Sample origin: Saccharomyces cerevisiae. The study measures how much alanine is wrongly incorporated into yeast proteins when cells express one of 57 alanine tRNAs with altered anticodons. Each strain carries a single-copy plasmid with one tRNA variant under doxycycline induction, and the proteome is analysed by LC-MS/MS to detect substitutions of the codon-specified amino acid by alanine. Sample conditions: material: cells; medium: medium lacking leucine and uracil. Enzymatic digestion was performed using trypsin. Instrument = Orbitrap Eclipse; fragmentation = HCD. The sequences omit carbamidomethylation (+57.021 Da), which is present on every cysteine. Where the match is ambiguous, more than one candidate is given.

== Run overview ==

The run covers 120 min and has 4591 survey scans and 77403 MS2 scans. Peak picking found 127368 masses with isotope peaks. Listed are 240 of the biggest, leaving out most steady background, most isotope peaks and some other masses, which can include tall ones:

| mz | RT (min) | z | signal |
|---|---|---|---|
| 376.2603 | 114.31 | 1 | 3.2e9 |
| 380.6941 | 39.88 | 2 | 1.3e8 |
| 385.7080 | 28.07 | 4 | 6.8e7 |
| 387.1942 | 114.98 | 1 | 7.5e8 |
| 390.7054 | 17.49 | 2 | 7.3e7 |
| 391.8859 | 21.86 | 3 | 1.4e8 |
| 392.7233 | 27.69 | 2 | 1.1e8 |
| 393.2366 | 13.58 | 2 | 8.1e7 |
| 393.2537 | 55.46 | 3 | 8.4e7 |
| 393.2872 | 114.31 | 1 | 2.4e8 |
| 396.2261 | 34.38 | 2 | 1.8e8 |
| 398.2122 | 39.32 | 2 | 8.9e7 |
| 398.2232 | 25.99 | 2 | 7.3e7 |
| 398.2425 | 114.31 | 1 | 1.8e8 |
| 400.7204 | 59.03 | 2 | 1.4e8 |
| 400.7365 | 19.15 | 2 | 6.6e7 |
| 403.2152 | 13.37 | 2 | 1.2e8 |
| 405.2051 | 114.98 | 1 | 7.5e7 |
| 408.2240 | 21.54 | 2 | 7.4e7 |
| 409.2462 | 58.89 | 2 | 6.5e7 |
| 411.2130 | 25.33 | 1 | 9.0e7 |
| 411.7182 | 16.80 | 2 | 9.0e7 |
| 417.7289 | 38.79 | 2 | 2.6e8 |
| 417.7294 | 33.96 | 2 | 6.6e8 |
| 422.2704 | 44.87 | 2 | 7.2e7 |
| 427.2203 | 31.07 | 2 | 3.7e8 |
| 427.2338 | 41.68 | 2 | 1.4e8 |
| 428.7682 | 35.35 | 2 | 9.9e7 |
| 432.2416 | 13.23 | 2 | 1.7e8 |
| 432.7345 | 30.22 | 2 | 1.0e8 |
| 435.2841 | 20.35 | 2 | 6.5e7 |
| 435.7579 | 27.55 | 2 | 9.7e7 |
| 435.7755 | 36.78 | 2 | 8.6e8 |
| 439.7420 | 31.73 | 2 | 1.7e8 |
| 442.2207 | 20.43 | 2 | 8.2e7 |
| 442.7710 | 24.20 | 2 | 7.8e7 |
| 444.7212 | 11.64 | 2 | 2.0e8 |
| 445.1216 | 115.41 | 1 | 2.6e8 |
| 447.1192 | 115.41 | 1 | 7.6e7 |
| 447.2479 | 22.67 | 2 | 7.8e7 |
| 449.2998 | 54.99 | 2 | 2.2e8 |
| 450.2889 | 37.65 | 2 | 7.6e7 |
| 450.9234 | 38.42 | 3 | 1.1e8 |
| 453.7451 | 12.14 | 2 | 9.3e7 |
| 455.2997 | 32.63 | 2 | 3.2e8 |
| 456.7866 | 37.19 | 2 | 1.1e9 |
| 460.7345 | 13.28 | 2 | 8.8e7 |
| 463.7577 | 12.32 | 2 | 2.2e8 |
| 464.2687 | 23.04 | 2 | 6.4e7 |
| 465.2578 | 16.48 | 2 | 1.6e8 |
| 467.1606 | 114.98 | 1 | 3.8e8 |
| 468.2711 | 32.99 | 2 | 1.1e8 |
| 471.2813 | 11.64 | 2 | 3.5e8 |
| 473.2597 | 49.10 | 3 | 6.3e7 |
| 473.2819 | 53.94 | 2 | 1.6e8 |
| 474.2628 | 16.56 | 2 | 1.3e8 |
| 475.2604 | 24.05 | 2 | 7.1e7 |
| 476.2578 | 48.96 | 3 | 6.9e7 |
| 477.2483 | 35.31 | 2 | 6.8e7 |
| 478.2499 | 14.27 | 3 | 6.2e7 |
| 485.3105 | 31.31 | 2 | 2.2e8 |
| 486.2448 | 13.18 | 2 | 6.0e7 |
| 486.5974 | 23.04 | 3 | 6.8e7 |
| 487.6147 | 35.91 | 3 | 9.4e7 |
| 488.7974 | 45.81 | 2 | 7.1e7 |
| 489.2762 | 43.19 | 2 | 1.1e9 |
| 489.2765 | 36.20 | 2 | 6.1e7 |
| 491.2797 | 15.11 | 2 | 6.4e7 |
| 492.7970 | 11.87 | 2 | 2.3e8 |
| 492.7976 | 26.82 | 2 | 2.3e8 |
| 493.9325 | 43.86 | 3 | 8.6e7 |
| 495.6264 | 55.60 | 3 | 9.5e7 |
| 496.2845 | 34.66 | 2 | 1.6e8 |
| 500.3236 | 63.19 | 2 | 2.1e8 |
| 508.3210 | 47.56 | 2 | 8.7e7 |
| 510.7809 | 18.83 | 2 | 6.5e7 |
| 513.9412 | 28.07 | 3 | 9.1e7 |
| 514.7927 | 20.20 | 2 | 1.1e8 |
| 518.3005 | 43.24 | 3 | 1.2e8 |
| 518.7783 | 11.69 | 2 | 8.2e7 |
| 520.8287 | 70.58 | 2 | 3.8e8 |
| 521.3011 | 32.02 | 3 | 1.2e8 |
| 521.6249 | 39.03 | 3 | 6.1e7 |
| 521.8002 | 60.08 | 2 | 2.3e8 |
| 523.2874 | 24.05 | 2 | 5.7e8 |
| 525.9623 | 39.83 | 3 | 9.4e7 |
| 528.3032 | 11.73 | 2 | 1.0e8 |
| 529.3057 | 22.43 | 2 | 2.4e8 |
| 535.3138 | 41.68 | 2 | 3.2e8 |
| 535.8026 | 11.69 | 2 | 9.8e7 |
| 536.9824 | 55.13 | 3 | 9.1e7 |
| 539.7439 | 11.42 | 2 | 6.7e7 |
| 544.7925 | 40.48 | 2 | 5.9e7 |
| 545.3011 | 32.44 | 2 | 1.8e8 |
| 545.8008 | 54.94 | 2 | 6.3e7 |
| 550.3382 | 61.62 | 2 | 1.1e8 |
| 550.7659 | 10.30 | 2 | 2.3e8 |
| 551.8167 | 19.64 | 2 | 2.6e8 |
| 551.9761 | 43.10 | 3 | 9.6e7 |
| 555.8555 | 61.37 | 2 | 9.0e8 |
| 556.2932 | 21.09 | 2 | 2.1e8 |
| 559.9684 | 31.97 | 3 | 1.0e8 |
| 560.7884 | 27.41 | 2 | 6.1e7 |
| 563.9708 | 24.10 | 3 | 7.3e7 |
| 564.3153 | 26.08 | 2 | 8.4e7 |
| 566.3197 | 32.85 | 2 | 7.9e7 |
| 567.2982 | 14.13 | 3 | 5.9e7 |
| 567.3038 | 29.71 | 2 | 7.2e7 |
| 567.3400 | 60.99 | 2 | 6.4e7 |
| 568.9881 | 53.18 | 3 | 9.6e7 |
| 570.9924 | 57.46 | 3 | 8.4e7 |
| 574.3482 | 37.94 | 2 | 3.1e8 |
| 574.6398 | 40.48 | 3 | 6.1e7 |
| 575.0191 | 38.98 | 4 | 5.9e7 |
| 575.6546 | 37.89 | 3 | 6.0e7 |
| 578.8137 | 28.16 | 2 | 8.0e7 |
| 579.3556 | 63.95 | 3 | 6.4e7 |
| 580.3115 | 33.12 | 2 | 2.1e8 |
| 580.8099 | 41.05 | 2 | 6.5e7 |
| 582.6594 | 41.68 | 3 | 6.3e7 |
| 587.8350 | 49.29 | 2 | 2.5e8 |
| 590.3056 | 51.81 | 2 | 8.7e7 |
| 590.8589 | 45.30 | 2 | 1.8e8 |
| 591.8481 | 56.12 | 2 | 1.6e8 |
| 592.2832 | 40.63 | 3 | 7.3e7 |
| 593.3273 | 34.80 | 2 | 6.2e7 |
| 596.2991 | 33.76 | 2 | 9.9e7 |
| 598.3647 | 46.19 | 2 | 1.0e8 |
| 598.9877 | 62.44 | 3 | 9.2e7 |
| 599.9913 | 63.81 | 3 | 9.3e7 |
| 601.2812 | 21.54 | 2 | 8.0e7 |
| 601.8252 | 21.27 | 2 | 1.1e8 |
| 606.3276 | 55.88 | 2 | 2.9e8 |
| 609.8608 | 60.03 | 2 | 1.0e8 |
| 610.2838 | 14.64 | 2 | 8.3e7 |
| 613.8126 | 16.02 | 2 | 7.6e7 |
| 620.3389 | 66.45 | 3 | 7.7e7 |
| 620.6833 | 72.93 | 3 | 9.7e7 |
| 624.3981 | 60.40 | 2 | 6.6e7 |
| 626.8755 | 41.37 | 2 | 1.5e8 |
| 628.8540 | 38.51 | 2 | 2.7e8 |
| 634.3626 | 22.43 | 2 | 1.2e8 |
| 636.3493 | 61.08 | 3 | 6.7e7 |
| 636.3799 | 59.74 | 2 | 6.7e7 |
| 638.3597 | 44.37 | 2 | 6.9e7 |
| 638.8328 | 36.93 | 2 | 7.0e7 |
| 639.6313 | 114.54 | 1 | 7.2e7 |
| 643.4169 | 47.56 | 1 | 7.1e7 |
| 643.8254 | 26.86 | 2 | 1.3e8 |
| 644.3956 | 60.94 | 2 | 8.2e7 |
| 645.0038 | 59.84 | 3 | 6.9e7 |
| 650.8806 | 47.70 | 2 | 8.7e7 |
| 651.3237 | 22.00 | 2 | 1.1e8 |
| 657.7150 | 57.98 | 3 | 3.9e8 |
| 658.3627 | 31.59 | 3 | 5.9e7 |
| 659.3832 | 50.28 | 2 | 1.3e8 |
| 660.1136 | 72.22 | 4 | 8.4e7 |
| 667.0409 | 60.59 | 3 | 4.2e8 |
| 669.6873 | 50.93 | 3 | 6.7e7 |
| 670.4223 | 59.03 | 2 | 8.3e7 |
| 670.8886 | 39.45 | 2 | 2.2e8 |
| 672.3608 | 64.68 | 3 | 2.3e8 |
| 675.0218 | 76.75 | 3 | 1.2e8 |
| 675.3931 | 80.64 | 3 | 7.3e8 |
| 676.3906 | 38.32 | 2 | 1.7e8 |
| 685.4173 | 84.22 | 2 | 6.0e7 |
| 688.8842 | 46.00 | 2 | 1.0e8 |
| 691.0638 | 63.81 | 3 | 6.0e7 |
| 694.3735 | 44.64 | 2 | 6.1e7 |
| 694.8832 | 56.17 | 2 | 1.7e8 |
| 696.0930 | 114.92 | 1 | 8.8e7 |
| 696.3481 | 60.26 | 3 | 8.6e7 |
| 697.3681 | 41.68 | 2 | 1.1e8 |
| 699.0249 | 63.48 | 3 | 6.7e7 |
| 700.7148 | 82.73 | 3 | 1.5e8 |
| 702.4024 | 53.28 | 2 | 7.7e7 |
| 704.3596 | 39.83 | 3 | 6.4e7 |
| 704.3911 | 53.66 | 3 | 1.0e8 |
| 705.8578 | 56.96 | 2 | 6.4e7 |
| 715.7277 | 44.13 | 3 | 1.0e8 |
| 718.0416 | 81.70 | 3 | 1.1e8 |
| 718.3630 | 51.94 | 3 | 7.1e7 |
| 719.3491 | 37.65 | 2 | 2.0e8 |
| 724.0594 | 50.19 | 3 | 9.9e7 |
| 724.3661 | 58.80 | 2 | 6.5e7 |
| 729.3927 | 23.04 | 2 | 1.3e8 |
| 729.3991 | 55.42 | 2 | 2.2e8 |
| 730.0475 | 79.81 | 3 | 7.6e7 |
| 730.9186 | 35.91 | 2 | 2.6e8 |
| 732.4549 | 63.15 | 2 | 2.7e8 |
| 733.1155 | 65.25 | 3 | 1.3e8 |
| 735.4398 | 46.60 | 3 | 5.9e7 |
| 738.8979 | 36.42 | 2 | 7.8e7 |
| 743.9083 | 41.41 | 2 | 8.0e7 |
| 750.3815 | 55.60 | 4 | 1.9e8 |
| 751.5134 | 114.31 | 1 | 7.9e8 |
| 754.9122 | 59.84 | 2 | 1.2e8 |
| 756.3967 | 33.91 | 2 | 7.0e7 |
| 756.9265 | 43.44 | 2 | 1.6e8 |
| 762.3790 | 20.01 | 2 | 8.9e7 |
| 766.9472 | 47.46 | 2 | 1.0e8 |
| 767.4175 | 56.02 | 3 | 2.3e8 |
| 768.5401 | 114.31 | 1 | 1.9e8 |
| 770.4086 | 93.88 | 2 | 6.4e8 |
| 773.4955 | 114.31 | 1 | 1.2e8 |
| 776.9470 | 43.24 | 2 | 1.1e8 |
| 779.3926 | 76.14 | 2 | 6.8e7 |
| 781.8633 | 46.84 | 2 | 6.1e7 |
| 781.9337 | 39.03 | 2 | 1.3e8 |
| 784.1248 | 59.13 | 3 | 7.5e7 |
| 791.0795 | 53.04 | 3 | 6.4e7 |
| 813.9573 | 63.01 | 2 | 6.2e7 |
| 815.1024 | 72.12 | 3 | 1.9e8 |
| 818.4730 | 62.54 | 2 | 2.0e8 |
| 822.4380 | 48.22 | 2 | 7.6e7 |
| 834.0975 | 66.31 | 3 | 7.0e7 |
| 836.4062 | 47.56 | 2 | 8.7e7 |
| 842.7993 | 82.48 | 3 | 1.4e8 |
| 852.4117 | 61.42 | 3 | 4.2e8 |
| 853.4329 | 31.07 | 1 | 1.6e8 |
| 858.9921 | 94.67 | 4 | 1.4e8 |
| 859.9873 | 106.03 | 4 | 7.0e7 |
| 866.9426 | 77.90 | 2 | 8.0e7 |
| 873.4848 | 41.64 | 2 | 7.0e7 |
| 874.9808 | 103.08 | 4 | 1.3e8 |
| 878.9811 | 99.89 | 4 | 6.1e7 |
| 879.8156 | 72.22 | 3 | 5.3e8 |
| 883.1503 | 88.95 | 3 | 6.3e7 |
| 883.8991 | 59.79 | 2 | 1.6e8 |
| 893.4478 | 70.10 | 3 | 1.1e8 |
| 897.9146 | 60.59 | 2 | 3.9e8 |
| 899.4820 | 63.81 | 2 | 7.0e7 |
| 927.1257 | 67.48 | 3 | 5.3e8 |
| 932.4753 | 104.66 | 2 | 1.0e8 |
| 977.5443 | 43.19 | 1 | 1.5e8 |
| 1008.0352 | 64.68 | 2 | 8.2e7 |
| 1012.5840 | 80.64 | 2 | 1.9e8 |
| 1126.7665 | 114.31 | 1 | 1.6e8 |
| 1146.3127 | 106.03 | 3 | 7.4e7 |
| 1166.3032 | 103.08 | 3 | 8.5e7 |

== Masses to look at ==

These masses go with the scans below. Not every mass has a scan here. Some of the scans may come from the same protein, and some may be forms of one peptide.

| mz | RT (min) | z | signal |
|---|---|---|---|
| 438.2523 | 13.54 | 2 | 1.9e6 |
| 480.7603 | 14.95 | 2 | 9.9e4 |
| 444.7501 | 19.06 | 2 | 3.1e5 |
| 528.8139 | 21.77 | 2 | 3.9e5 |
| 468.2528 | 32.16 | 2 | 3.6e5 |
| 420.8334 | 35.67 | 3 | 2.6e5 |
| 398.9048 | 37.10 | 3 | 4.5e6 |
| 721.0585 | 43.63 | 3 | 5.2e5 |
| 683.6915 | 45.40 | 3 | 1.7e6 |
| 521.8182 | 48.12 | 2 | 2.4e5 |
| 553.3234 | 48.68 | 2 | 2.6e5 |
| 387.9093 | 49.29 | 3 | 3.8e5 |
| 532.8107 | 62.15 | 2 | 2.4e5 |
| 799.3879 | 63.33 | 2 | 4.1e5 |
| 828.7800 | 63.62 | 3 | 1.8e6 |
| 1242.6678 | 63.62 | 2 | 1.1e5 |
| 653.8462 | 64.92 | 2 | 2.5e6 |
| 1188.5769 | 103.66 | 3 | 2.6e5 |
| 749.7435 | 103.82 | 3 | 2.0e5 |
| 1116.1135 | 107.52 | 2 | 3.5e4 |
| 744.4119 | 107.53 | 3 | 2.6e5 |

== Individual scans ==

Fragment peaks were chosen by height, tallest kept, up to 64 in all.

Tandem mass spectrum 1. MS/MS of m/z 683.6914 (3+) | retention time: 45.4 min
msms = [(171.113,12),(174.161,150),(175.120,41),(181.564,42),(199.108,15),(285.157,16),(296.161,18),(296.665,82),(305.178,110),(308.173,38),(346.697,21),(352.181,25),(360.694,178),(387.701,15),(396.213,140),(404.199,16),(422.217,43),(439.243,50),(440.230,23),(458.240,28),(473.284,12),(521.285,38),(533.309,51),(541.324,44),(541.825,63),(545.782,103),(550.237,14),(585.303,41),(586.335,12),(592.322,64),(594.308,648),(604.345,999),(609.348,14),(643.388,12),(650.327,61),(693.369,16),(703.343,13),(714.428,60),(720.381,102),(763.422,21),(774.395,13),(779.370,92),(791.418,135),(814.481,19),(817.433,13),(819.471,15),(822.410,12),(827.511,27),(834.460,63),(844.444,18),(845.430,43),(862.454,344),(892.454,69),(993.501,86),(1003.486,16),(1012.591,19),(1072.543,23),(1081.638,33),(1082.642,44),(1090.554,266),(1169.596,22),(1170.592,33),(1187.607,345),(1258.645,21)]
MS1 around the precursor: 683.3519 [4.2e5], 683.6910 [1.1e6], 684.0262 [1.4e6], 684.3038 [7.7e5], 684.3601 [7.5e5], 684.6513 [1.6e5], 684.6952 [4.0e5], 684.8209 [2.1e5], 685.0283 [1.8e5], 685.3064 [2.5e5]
Best match: HK(+42.01)NK(+42.01)QAAPPTLEEFQAR, probability 85%
From: 25S rRNA (cytosine(2870)-C(5))-methyltransferase (NOP2, P40991)
Annotation: int PT-CO at 171.113; y1 at 175.120; int PT at 199.108; int K(+42.01)N at 285.157; int PPT at 296.161; b4²⁺ at 296.665; b2 at 308.173; b5-NH3²⁺ at 352.181; b5²⁺ at 360.694; b6-NH3²⁺ at 387.701; b6²⁺ at 396.213; b3 at 422.217; y4 at 521.285; y9²⁺ at 545.782; y10-H2O²⁺ at 585.303; b4 at 592.322; y10²⁺ at 594.308; y5 at 650.327; b5 at 720.381; a6 at 763.422; b6-NH3 at 774.395; y6 at 779.370; b6 at 791.418; a7 at 834.460; b7-H2O at 844.444; b7-NH3 at 845.430; b7 at 862.454; y7 at 892.454; y8 at 993.501; y9-H2O at 1072.543; y9 at 1090.554; y10-H2O at 1169.596; y10-NH3 at 1170.592; y10 at 1187.607; y11 at 1258.645

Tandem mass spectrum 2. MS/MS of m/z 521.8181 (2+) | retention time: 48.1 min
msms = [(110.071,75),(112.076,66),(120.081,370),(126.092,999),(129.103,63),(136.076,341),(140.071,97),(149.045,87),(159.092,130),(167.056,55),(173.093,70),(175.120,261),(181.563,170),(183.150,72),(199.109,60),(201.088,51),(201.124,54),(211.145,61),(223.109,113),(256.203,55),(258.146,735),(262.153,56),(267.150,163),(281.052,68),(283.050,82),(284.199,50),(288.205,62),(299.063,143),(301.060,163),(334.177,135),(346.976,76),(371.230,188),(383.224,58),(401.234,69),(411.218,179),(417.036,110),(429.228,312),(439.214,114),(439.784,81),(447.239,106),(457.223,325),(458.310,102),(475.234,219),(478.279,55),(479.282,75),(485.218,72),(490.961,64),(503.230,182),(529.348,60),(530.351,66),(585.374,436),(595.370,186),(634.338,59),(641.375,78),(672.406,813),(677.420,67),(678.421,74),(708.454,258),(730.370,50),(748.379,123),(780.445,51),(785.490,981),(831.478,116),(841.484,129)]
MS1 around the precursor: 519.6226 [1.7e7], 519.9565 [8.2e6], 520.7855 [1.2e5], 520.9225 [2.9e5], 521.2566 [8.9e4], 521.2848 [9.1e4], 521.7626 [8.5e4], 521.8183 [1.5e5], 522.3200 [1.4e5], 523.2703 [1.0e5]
Best match: SK(+42.01)LSPLISR, probability 75%
From: Vacuolar protein sorting-associated protein 8 (VPS8, P39702), if the peptide is right
Annotation: imm K(ac)-NH3 at 126.092; y1 at 175.120; b2 at 258.146; y2 at 262.153; b3 at 371.230; y5 at 585.374; y6 at 672.406; y7 at 785.490

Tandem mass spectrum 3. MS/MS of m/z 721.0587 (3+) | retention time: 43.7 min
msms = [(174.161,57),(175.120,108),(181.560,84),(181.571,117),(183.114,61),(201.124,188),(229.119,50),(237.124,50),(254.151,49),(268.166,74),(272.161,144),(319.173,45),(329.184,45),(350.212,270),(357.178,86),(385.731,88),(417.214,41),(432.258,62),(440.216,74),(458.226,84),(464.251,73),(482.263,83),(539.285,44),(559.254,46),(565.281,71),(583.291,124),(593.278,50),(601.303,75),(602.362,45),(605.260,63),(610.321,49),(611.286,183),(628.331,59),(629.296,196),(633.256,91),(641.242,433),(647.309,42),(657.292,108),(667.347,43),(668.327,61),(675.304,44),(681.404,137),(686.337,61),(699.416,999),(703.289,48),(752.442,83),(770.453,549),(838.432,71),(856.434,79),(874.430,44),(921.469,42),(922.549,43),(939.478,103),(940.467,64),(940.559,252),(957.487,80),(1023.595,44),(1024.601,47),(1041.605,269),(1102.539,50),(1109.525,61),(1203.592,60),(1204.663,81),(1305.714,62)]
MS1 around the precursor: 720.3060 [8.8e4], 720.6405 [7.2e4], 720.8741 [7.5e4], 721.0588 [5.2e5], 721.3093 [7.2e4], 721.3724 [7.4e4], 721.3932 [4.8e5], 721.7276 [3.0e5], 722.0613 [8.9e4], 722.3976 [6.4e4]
Best match: unknown

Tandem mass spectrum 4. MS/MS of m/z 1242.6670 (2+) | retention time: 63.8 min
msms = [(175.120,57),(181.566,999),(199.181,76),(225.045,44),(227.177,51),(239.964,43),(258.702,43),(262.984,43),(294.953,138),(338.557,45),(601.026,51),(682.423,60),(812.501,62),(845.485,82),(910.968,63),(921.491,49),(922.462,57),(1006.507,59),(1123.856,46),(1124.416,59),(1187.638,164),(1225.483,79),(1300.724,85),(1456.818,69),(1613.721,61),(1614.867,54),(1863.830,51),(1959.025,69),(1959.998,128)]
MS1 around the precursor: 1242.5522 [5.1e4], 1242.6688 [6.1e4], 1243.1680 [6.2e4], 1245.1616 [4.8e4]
Best match: ILLDAPCSGTGVIGK(+42.01)DQSVK(+42.01)VSR, probability 40%
From: 25S rRNA (cytosine(2870)-C(5))-methyltransferase (NOP2, P40991), if the peptide is right
Annotation: y1 at 175.120; a2 at 199.181; b2 at 227.177; y7 at 845.485; y17-H2O²⁺ at 922.462; y19-H2O²⁺ at 1006.507; y10 at 1187.638; y11 at 1300.724; y13 at 1456.818; y15 at 1614.867; y18 at 1959.025

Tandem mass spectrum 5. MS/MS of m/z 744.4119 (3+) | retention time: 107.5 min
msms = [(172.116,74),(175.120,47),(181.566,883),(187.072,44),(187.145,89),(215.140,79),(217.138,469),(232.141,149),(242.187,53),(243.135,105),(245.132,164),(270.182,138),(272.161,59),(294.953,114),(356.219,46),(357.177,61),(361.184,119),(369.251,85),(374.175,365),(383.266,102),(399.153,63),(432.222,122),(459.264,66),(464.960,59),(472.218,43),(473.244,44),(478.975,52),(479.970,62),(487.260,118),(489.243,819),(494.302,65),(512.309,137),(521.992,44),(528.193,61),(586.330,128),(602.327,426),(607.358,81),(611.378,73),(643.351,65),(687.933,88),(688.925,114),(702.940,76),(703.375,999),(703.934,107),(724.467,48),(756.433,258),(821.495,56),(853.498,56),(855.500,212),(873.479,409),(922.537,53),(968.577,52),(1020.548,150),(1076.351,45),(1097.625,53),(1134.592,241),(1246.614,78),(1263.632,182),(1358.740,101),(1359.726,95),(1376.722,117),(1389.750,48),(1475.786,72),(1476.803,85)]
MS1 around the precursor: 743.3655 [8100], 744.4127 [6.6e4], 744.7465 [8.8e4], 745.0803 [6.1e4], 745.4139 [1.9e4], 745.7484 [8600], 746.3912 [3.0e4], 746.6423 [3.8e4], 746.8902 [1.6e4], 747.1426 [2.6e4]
Best match: MIEIVK(+42.01)VLENFK(+42.01)TLGAEGR, probability 90%
From: 25S rRNA (cytosine(2870)-C(5))-methyltransferase (NOP2, P40991)
Annotation: y1 at 175.120; int EG at 187.072; int TL-CO at 187.145; int TL at 215.140; a2 at 217.138; y2 at 232.141; int VK(+42.01)-CO at 242.187; int IE at 243.135; b2 at 245.132; int VK(+42.01) at 270.182; int K(+42.01)T at 272.161; int IEI at 356.219; int LEN at 357.177; y3 at 361.184; int VK(+42.01)V at 369.251; b3 at 374.175; int IVK(+42.01) at 383.266; y4 at 432.222; a4 at 459.264; y5-NH3 at 472.218; b4 at 487.260; y5 at 489.243; int EIVK(+42.01) at 512.309; b5 at 586.330; y6 at 602.327; y7 at 703.375; b6 at 756.433; b7 at 855.500; y8 at 873.479; y9 at 1020.548; b9 at 1097.625; y10 at 1134.592; y11-NH3 at 1246.614; y11 at 1263.632; b11 at 1358.740; y12 at 1376.722; y13 at 1475.786

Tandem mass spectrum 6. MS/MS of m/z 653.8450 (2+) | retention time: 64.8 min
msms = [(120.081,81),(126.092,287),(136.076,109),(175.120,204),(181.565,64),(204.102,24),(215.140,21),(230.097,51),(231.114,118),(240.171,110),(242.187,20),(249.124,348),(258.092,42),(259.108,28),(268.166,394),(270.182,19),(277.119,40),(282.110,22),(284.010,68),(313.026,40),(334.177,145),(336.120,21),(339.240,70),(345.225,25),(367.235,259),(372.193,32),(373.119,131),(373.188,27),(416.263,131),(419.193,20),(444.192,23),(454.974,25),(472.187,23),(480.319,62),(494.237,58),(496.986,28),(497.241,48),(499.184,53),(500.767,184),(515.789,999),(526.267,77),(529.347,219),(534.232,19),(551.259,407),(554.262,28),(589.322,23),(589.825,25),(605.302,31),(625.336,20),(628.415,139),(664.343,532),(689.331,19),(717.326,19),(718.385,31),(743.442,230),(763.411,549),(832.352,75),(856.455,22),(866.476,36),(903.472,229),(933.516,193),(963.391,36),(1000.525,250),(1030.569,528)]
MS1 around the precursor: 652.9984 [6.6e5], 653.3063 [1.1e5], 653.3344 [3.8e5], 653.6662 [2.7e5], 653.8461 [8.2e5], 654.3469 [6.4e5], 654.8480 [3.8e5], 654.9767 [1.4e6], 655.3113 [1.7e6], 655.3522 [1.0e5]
Best match: EFPK(+42.01)VIGGFDR, probability 99%
From: 25S rRNA (cytosine(2870)-C(5))-methyltransferase (NOP2, P40991)
Annotation: imm F at 120.081; imm K(ac)-NH3 at 126.092; y1 at 175.120; int PK(+42.01)-CO at 240.171; int K(+42.01)V-CO at 242.187; a2 at 249.124; b2-H2O at 259.108; int PK(+42.01) at 268.166; int K(+42.01)V at 270.182; b2 at 277.119; int PK(+42.01)V at 367.235; int PK(+42.01)VI at 480.319; y4 at 494.237; b9-NH3²⁺ at 500.767; y9²⁺ at 515.789; b4-H2O at 526.267; y5-NH3 at 534.232; y5 at 551.259; y10²⁺ at 589.322; y10²⁺ iso1 at 589.825; b5-H2O at 625.336; y6 at 664.343; y7 at 763.411; y8 at 933.516; b9-NH3 at 1000.525; y9 at 1030.569

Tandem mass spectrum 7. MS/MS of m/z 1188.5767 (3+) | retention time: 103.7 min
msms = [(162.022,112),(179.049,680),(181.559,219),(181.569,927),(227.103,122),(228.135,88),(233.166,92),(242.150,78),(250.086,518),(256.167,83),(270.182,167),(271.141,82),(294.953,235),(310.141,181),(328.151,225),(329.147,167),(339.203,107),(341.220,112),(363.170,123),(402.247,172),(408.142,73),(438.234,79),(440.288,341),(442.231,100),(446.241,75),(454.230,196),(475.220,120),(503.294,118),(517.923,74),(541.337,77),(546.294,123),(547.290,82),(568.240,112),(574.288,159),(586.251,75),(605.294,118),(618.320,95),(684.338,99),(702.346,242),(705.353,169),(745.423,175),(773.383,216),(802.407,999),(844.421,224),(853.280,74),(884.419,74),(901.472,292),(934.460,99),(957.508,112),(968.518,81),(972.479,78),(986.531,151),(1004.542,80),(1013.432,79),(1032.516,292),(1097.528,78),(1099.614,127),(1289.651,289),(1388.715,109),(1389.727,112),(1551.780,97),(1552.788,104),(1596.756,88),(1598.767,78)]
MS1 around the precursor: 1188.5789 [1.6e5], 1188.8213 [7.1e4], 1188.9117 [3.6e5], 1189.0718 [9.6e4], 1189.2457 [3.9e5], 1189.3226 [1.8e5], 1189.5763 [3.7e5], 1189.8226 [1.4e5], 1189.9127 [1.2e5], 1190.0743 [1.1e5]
Best match: none found

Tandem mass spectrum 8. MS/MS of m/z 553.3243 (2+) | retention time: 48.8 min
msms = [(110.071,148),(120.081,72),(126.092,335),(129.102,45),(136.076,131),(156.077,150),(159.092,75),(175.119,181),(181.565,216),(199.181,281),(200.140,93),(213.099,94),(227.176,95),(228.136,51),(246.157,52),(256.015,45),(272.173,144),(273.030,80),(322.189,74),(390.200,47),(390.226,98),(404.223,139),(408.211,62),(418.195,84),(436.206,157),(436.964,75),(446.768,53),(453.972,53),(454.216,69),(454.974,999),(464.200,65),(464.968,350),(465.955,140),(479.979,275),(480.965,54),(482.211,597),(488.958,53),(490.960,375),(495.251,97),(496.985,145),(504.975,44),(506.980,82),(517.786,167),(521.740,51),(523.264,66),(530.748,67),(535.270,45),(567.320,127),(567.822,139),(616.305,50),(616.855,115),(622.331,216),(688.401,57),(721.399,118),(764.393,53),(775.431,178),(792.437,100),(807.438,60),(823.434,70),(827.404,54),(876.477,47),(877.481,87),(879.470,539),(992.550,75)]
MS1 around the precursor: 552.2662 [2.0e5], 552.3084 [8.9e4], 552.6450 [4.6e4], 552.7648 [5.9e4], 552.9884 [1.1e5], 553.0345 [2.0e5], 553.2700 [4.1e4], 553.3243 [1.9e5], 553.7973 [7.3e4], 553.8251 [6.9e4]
Best match: LLSAVVNYAR, probability 99%
From: Kinetochore protein NUF2 (NUF2, P33895)
Annotation: imm Y at 136.076; y1 at 175.119; a2 at 199.181; b2 at 227.176; y2 at 246.157; y4 at 523.264; y5 at 622.331; y6 at 721.399; y7 at 792.437; y8 at 879.470; y9 at 992.550

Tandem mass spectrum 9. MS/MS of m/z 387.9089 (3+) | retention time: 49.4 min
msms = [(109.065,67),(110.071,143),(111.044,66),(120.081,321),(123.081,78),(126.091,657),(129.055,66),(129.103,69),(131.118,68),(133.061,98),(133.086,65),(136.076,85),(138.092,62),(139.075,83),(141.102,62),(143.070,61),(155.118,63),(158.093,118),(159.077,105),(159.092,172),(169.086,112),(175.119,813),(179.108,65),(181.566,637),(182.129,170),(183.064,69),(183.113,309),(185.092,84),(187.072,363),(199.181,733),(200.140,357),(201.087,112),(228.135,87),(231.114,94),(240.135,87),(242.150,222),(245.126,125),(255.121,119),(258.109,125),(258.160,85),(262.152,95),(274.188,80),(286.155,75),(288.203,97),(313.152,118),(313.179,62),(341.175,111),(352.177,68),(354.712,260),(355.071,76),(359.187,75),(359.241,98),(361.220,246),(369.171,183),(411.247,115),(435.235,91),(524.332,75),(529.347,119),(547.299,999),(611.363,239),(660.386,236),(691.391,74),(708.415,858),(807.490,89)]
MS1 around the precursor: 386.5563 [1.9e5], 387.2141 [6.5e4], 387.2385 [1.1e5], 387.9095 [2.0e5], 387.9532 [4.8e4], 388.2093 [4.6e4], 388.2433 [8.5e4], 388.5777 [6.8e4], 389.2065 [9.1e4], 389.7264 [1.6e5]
Best match: IIQVPSLHVR, probability 99%
From: Family of serine hydrolases 3 (FSH3, Q99369)
Annotation: imm H at 110.071; y1-NH3 at 158.093; y1 at 175.119; a2 at 199.181; y2 at 274.188; y6²⁺ at 354.712; y3 at 411.247; int PSLH at 435.235; y4 at 524.332; y5 at 611.363; y6-NH3 at 691.391; y6 at 708.415; y7 at 807.490

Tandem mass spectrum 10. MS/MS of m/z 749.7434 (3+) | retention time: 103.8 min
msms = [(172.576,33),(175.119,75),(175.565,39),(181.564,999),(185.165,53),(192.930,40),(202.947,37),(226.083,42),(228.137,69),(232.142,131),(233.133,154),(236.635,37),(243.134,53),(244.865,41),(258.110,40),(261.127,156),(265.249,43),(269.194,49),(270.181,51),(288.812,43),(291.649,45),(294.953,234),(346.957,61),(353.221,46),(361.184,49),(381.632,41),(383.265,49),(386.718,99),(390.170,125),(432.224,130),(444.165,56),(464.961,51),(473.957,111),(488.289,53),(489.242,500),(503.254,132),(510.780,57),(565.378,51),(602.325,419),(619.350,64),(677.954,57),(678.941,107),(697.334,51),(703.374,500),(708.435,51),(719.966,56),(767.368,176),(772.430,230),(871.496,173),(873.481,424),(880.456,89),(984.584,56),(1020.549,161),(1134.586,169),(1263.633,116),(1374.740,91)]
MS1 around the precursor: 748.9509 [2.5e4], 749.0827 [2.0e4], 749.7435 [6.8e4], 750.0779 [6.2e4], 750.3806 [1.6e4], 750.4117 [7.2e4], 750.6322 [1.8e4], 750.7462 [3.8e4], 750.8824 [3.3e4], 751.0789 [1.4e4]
Compared with scan 5, the neutral mass is about 15.99 Da heavier. Recurring here: that scan's y3, y4, y5, y7, y8, y9, y10 and y11. Shifted by that mass: scan 5's b2 to 261.127, b3 to 390.170, b4 to 503.254, b5 to 602.325, b6 to 772.430.
Best match: M(+15.99)IEIVK(+42.01)VLENFK(+42.01)TLGAEGR, probability 90%
From: 25S rRNA (cytosine(2870)-C(5))-methyltransferase (NOP2, P40991)
Annotation: y1 at 175.119; y2 at 232.142; a2 at 233.133; int IE at 243.134; int GAE at 258.110; b2 at 261.127; int VK(+42.01) at 270.181; y3 at 361.184; int IVK(+42.01) at 383.265; b6²⁺ at 386.718; b3 at 390.170; y4 at 432.224; y5 at 489.242; b4 at 503.254; y9²⁺ at 510.780; b5 at 602.325; y7 at 703.374; b6-CH4SO at 708.435; b6 at 772.430; b7 at 871.496; y8 at 873.481; b8 at 984.584; y9 at 1020.549; y10 at 1134.586; y11 at 1263.633; b11 at 1374.740

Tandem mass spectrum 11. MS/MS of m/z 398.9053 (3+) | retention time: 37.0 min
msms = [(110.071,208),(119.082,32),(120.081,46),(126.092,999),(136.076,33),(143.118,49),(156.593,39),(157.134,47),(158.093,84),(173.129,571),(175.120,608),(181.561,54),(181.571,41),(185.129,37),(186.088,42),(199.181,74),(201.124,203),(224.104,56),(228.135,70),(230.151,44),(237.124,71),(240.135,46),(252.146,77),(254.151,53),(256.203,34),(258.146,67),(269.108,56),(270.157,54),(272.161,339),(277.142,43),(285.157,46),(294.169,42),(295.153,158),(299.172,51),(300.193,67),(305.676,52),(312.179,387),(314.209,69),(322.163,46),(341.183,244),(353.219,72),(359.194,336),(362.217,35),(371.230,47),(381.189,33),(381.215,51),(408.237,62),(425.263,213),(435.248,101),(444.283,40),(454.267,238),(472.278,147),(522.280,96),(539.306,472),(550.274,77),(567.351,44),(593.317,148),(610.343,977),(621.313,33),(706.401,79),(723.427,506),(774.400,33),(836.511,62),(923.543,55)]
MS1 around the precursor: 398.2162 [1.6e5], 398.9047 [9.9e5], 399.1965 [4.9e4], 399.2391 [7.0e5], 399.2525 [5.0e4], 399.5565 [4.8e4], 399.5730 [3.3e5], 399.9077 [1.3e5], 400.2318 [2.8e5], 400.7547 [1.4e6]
Best match: TK(+42.01)SLIANIHR, probability 80%; (+42.01)-TKSLIANIHR, probability 20%
Positional isomers that this scan does not fully resolve.
From: 25S rRNA (cytosine(2870)-C(5))-methyltransferase (NOP2, P40991)
Annotation (first sequence): imm H at 110.071; imm K(ac)-NH3 at 126.092; imm K(ac) at 143.118; y2²⁺ at 156.593; int IA-CO at 157.134; y1-NH3 at 158.093; int SL-CO at 173.129; y1 at 175.120; int IA at 185.129; int AN at 186.088; int SL at 201.124; int NI at 228.135; int K(+42.01)S-CO at 230.151; int K(+42.01)S-H2O at 240.135; b2-H2O at 254.151; int K(+42.01)S at 258.146; y4²⁺ at 270.157; b2 at 272.161; y2-H2O at 294.169; y2-NH3 at 295.153; int IAN at 299.172; y5²⁺ at 305.676; y2 at 312.179; int SLI at 314.209; b3-H2O at 341.183; int K(+42.01)SL-H2O at 353.219; b3 at 359.194; y6²⁺ at 362.217; int K(+42.01)SL at 371.230; y3-NH3 at 408.237; y3 at 425.263; a4 at 444.283; b4-H2O at 454.267; b4 at 472.278; y4-NH3 at 522.280; y4 at 539.306; b5-H2O at 567.351; y5-NH3 at 593.317; y5 at 610.343; y6-NH3 at 706.401; y6 at 723.427; y7 at 836.511; y8 at 923.543

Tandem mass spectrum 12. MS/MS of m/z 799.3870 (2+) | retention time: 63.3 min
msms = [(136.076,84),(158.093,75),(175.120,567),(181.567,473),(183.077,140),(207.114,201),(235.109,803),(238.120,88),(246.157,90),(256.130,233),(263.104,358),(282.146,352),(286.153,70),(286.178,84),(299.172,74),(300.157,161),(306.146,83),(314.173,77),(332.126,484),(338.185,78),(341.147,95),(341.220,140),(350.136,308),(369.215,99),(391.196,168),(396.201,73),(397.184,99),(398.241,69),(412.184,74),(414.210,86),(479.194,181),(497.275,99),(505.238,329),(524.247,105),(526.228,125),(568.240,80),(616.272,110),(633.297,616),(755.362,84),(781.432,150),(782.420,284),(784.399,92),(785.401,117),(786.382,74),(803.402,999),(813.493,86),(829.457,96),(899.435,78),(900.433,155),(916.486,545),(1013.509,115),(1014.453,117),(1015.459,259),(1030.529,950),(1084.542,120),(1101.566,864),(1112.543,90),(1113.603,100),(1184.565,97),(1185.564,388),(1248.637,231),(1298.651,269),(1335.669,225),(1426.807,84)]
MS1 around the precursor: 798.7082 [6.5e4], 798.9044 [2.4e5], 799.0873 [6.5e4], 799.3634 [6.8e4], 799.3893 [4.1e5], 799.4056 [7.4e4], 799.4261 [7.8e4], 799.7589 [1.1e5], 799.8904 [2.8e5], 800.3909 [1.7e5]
Best match: DFSFANLK(+42.01)QNSER, probability 99%
From: Coenzyme A biosynthesis protein 3 (CAB3, P36076)
Annotation: y1-NH3 at 158.093; y1 at 175.120; a2 at 235.109; b2 at 263.104; y2-H2O at 286.153; int K(+42.01)Q at 299.172; int SFA at 306.146; b3-H2O at 332.126; b3 at 350.136; y3 at 391.196; int NLK(+42.01) at 398.241; b4-H2O at 479.194; y4 at 505.238; b5 at 568.240; y5-NH3 at 616.272; y5 at 633.297; y6-NH3 at 786.382; y6 at 803.402; y7 at 916.486; y8-NH3 at 1013.509; y8 at 1030.529; y9-NH3 at 1084.542; y9 at 1101.566; y10 at 1248.637; y11 at 1335.669

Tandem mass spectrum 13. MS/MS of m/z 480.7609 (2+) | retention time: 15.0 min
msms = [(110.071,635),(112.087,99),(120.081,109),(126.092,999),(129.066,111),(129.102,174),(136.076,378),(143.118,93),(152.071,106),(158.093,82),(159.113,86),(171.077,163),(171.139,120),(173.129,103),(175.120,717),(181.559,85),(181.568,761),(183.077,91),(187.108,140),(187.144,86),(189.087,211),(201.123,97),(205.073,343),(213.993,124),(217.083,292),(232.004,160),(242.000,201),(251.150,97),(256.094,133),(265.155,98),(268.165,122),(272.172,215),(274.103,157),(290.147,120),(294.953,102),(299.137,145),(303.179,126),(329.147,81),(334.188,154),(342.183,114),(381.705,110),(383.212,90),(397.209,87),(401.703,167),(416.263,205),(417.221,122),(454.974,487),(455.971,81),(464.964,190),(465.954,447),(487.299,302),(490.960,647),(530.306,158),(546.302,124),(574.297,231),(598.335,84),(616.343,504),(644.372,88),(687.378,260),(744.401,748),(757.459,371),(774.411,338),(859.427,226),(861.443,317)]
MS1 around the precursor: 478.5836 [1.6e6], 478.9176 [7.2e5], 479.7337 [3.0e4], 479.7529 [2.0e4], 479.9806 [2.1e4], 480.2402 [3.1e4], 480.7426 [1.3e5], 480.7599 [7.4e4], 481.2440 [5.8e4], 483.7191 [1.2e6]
Best match: VSSLNK(+42.01)DR, probability 95%
From: Vacuolar protein sorting-associated protein 51 (VPS51, P36116)
Annotation: imm R-NH3 at 112.087; imm K(ac)-NH3 at 126.092; imm K(ac) at 143.118; y1-NH3 at 158.093; a2 at 159.113; y1 at 175.120; b2 at 187.108; y2 at 290.147; y4 at 574.297; y5 at 687.378; y6 at 774.411; y7 at 861.443
Looks chimeric with: TDGAEALQR [z=2] - b2 at 217.083; b3 at 274.103; y2 at 303.179; y3 at 416.263; y4 at 487.299; y5 at 616.343; y7 at 744.401; y8 at 859.427

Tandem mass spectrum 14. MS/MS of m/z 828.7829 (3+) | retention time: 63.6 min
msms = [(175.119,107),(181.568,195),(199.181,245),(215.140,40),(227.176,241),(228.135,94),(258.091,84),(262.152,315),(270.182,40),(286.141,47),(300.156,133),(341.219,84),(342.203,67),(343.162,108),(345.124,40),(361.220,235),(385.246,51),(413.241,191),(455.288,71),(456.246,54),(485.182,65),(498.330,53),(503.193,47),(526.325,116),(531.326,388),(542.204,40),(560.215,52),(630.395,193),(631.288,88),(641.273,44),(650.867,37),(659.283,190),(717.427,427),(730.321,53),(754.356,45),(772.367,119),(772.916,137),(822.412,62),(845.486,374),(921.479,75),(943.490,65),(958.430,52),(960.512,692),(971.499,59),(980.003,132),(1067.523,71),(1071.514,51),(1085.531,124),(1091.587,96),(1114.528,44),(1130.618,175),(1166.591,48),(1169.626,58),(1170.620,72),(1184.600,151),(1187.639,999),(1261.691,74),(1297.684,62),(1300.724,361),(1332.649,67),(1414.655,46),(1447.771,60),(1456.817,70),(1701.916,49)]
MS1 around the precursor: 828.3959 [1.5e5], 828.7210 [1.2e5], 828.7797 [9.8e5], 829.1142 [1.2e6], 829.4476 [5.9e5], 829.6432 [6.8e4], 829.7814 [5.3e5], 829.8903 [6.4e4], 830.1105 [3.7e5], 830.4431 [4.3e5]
Best match: ILLDAPCSGTGVIGK(+42.01)DQSVK(+42.01)VSR, probability 90%
From: 25S rRNA (cytosine(2870)-C(5))-methyltransferase (NOP2, P40991)
Annotation: y1 at 175.119; a2 at 199.181; b2 at 227.176; int GK(+42.01) at 228.135; int PC at 258.091; y2 at 262.152; int VK(+42.01) at 270.182; int K(+42.01)D at 286.141; int LDA at 300.156; int IGK(+42.01) at 341.219; int LLD at 342.203; int GK(+42.01)D at 343.162; int PCS at 345.124; y3 at 361.220; int LLDA at 413.241; b4 at 455.288; int IGK(+42.01)D at 456.246; a5 at 498.330; int PCSGT at 503.193; b5 at 526.325; y4 at 531.326; int PCSGTG at 560.215; y5 at 630.395; y11²⁺ at 650.867; y6 at 717.427; y7 at 845.486; y8-NH3 at 943.490; y8 at 960.512; y18-NH3²⁺ at 971.499; y18²⁺ at 980.003; b11-H2O at 1067.523; b11 at 1085.531; y9 at 1130.618; b12-H2O at 1166.591; y10-H2O at 1169.626; y10-NH3 at 1170.620; b12 at 1184.600; y10 at 1187.639; b13 at 1297.684; y11 at 1300.724; y13 at 1456.817; y16 at 1701.916

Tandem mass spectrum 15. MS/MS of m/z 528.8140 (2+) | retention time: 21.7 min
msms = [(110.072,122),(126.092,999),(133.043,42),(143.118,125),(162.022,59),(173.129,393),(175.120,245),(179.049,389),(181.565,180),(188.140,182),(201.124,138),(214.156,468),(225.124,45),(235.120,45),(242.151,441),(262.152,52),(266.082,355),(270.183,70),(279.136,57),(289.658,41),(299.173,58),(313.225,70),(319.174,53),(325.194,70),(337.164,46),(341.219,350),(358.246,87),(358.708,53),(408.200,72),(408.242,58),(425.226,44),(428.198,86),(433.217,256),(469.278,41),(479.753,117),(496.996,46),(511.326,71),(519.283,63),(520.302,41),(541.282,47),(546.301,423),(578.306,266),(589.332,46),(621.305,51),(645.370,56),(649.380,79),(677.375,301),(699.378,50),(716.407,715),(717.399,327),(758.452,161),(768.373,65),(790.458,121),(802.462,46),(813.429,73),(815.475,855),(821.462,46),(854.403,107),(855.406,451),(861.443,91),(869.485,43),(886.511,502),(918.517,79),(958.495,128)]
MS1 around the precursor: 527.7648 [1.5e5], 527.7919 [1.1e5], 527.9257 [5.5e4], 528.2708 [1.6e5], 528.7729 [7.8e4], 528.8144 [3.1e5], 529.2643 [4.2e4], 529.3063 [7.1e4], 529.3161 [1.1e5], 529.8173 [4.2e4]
Best match: K(+42.01)AVK(+42.01)INSGR, probability 90%
From: Transcription initiation factor TFIID subunit 4 (TAF4, P50105)
Annotation: imm K(ac)-NH3 at 126.092; a1 at 143.118; y1 at 175.120; a2 at 214.156; b2-NH3 at 225.124; b2 at 242.151; int VK(+42.01) at 270.183; a3 at 313.225; y3 at 319.174; b3 at 341.219; y6²⁺ at 358.708; y7²⁺ at 408.242; y4 at 433.217; b4 at 511.326; precursor-NH3²⁺ at 520.302; y5 at 546.301; y6-NH3 at 699.378; y6 at 716.407; y7 at 815.475; y8-NH3 at 869.485; y8 at 886.511

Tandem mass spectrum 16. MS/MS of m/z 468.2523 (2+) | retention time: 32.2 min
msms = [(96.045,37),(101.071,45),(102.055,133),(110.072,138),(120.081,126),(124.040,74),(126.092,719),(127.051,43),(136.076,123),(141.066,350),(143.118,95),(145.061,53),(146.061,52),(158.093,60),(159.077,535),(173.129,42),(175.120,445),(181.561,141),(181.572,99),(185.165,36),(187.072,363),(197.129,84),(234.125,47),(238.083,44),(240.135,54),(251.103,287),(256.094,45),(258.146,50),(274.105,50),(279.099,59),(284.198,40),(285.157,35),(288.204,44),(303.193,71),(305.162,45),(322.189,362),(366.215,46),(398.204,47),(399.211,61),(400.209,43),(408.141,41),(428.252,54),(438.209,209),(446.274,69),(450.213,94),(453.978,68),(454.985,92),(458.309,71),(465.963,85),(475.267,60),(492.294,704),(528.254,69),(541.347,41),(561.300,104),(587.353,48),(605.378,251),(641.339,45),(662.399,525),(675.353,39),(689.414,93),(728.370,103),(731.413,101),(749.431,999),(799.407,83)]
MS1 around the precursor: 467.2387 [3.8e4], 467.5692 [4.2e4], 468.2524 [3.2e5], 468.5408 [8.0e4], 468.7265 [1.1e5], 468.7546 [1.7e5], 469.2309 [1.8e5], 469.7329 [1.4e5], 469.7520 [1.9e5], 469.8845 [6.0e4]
Best match: GESGLK(+42.01)FR, probability 99%
From: Transcription initiation factor TFIID subunit 4 (TAF4, P50105)
Annotation: imm E at 102.055; imm F at 120.081; imm K(ac)-NH3 at 126.092; int SG-H2O at 127.051; imm K(ac) at 143.118; int SG at 145.061; y1-NH3 at 158.093; a2 at 159.077; y1 at 175.120; b2 at 187.072; int SGL-H2O at 240.135; b3-H2O at 256.094; int SGL at 258.146; b3 at 274.105; int LK(+42.01) at 284.198; y4²⁺ at 303.193; y2-NH3 at 305.162; y2 at 322.189; y6-H2O²⁺ at 366.215; int SGLK(+42.01) at 428.252; y3-NH3 at 475.267; y3 at 492.294; y4 at 605.378; y5 at 662.399; y6 at 749.431

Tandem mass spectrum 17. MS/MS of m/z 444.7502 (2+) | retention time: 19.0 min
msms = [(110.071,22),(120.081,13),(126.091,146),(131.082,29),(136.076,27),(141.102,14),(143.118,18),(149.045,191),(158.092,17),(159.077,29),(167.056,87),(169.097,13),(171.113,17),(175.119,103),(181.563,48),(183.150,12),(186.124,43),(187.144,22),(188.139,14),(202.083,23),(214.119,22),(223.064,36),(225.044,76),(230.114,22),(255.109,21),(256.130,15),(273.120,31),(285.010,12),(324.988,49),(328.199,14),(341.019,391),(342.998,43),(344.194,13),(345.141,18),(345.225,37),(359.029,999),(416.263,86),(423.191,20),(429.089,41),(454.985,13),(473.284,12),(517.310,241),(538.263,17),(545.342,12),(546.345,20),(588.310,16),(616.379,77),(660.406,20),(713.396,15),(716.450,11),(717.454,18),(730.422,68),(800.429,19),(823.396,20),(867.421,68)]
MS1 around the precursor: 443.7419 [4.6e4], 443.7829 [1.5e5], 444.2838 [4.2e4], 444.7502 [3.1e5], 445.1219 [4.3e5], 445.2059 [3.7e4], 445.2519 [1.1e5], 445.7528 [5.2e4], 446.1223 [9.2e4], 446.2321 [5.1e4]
Best match: ASNVTAGLR, probability 99%
From: Transcription initiation factor TFIID subunit 4 (TAF4, P50105)
Annotation: a2 at 131.082; y1-NH3 at 158.092; b2 at 159.077; y1 at 175.119; int TAG at 230.114; b3-H2O at 255.109; b3 at 273.120; y3-NH3 at 328.199; y3 at 345.225; y4 at 416.263; y5 at 517.310; y6 at 616.379; y7-NH3 at 713.396; y7 at 730.422; y8-NH3 at 800.429

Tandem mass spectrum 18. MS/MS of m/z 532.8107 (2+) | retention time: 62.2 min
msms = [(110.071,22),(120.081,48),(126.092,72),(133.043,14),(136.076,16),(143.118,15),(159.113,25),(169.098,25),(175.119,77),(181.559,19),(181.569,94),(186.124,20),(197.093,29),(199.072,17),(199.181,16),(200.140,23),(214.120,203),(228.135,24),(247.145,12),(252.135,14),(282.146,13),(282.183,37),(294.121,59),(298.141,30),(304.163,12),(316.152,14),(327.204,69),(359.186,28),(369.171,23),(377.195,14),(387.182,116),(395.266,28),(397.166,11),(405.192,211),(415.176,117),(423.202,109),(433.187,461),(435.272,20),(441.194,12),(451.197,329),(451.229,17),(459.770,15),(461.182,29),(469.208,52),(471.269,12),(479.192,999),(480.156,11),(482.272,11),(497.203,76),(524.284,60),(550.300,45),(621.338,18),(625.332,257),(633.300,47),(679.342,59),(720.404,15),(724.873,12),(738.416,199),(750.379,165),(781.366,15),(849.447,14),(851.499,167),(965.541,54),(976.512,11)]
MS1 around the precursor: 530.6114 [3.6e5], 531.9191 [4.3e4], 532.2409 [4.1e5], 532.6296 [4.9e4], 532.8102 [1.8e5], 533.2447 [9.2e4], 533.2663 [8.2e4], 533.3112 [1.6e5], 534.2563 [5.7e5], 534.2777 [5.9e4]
Best match: VNLLTFTTR, probability 99%
From: Probable prephenate dehydratase (PHA2, P32452)
Annotation: imm F at 120.081; y1 at 175.119; a2 at 186.124; b2-NH3 at 197.093; b2 at 214.120; y5-H2O²⁺ at 304.163; b3 at 327.204; y4 at 524.284; y5 at 625.332; y6-H2O at 720.404; y6 at 738.416; y7 at 851.499; y8 at 965.541

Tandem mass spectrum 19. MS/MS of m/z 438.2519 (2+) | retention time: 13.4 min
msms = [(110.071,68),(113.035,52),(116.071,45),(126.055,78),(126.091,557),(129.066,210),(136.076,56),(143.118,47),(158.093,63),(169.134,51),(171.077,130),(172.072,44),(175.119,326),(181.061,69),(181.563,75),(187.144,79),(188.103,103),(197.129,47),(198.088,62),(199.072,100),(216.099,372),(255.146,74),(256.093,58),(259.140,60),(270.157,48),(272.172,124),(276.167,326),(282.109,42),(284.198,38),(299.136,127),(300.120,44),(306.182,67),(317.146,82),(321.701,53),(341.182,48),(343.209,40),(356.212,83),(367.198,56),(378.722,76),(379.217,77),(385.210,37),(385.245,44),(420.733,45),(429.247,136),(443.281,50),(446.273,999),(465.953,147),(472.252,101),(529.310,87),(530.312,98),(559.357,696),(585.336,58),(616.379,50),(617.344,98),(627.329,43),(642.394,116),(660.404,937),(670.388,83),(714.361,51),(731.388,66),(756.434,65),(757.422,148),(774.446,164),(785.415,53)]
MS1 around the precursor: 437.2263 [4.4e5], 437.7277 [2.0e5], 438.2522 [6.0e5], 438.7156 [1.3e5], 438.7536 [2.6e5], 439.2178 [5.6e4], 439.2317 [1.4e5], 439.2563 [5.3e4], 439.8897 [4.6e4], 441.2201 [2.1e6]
Best match: TNTLK(+42.01)TR, probability 99%
From: 25S rRNA (cytosine(2870)-C(5))-methyltransferase (NOP2, P40991)
Annotation: imm K(ac)-NH3 at 126.091; imm K(ac) at 143.118; y1-NH3 at 158.093; y1 at 175.119; a2 at 188.103; b2-H2O at 198.088; b2-NH3 at 199.072; b2 at 216.099; y2-NH3 at 259.140; y2 at 276.167; int LK(+42.01) at 284.198; b3-H2O at 299.136; b3-NH3 at 300.120; b3 at 317.146; y5-H2O²⁺ at 321.701; y6-H2O²⁺ at 378.722; y6-NH3²⁺ at 379.217; int TLK(+42.01) at 385.245; precursor-H2O²⁺ at 429.247; y3 at 446.273; y4 at 559.357; y5-H2O at 642.394; y5 at 660.404; y6-H2O at 756.434; y6-NH3 at 757.422; y6 at 774.446

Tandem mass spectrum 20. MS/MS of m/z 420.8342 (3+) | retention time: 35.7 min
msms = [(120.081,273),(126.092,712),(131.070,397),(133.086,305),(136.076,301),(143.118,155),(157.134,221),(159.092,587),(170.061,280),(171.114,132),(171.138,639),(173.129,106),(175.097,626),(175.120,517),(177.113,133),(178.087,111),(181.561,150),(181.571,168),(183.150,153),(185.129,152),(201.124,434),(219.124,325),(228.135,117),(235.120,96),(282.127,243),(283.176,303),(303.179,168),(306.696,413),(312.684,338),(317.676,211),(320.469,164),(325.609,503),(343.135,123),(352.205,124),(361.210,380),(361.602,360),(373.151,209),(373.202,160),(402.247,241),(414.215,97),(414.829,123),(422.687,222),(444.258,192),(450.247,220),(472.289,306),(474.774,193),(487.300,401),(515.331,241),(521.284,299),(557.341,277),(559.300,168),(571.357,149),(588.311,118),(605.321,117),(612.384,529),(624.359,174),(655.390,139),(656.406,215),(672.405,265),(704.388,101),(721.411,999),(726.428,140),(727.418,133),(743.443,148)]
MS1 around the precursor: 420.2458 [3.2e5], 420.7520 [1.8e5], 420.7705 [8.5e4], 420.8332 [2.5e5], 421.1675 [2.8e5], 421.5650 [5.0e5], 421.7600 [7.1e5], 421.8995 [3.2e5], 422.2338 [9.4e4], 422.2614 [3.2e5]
Best match: none found

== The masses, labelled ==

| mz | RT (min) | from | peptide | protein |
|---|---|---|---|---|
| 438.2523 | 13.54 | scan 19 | TNTLK(+42.01)TR | NOP2 |
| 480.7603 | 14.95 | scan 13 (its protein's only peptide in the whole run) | VSSLNK(+42.01)DR | VPS51 (rests on one peptide) |
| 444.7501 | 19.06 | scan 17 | ASNVTAGLR | TAF4 |
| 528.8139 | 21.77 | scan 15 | K(+42.01)AVK(+42.01)INSGR | TAF4 |
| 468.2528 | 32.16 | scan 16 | GESGLK(+42.01)FR | TAF4 |
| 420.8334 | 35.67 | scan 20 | not assigned | - |
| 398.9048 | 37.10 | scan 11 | TK(+42.01)SLIANIHR (site uncertain) | NOP2 |
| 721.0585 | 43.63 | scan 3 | not assigned | - |
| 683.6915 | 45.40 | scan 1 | HK(+42.01)NK(+42.01)QAAPPTLEEFQAR | NOP2 |
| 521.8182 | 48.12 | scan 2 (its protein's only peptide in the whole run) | SK(+42.01)LSPLISR (uncertain) | VPS8, if the peptide is right (rests on one peptide) |
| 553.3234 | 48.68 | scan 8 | LLSAVVNYAR | NUF2 |
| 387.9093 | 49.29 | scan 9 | IIQVPSLHVR | FSH3 |
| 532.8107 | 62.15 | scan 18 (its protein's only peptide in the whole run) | VNLLTFTTR | PHA2 (rests on one peptide) |
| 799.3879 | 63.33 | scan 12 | DFSFANLK(+42.01)QNSER | CAB3 |
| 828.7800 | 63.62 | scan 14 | ILLDAPCSGTGVIGK(+42.01)DQSVK(+42.01)VSR | NOP2 |
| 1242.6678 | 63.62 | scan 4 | ILLDAPCSGTGVIGK(+42.01)DQSVK(+42.01)VSR (only a guess) | NOP2, if the peptide is right |
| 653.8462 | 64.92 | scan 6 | EFPK(+42.01)VIGGFDR | NOP2 |
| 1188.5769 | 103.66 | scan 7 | not assigned | - |
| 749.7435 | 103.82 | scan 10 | M(+15.99)IEIVK(+42.01)VLENFK(+42.01)TLGAEGR | NOP2 |
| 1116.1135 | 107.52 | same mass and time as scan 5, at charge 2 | MIEIVK(+42.01)VLENFK(+42.01)TLGAEGR | NOP2 |
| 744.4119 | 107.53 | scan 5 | MIEIVK(+42.01)VLENFK(+42.01)TLGAEGR | NOP2 |

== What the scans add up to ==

- Scans 1, 5, 6, 10, 11, 14 and 19: 6 peptides of 25S rRNA (cytosine(2870)-C(5))-methyltransferase (NOP2, P40991). These scans cover residues 6-22, 204-222, 275-281, 383-392 and 407-440 of its 618 residues. Scan 4 may belong here too.
- Scans 15, 16 and 17: 3 peptides of Transcription initiation factor TFIID subunit 4 (TAF4, P50105). These scans cover residues 243-251, 300-308 and 344-351 of its 388 residues.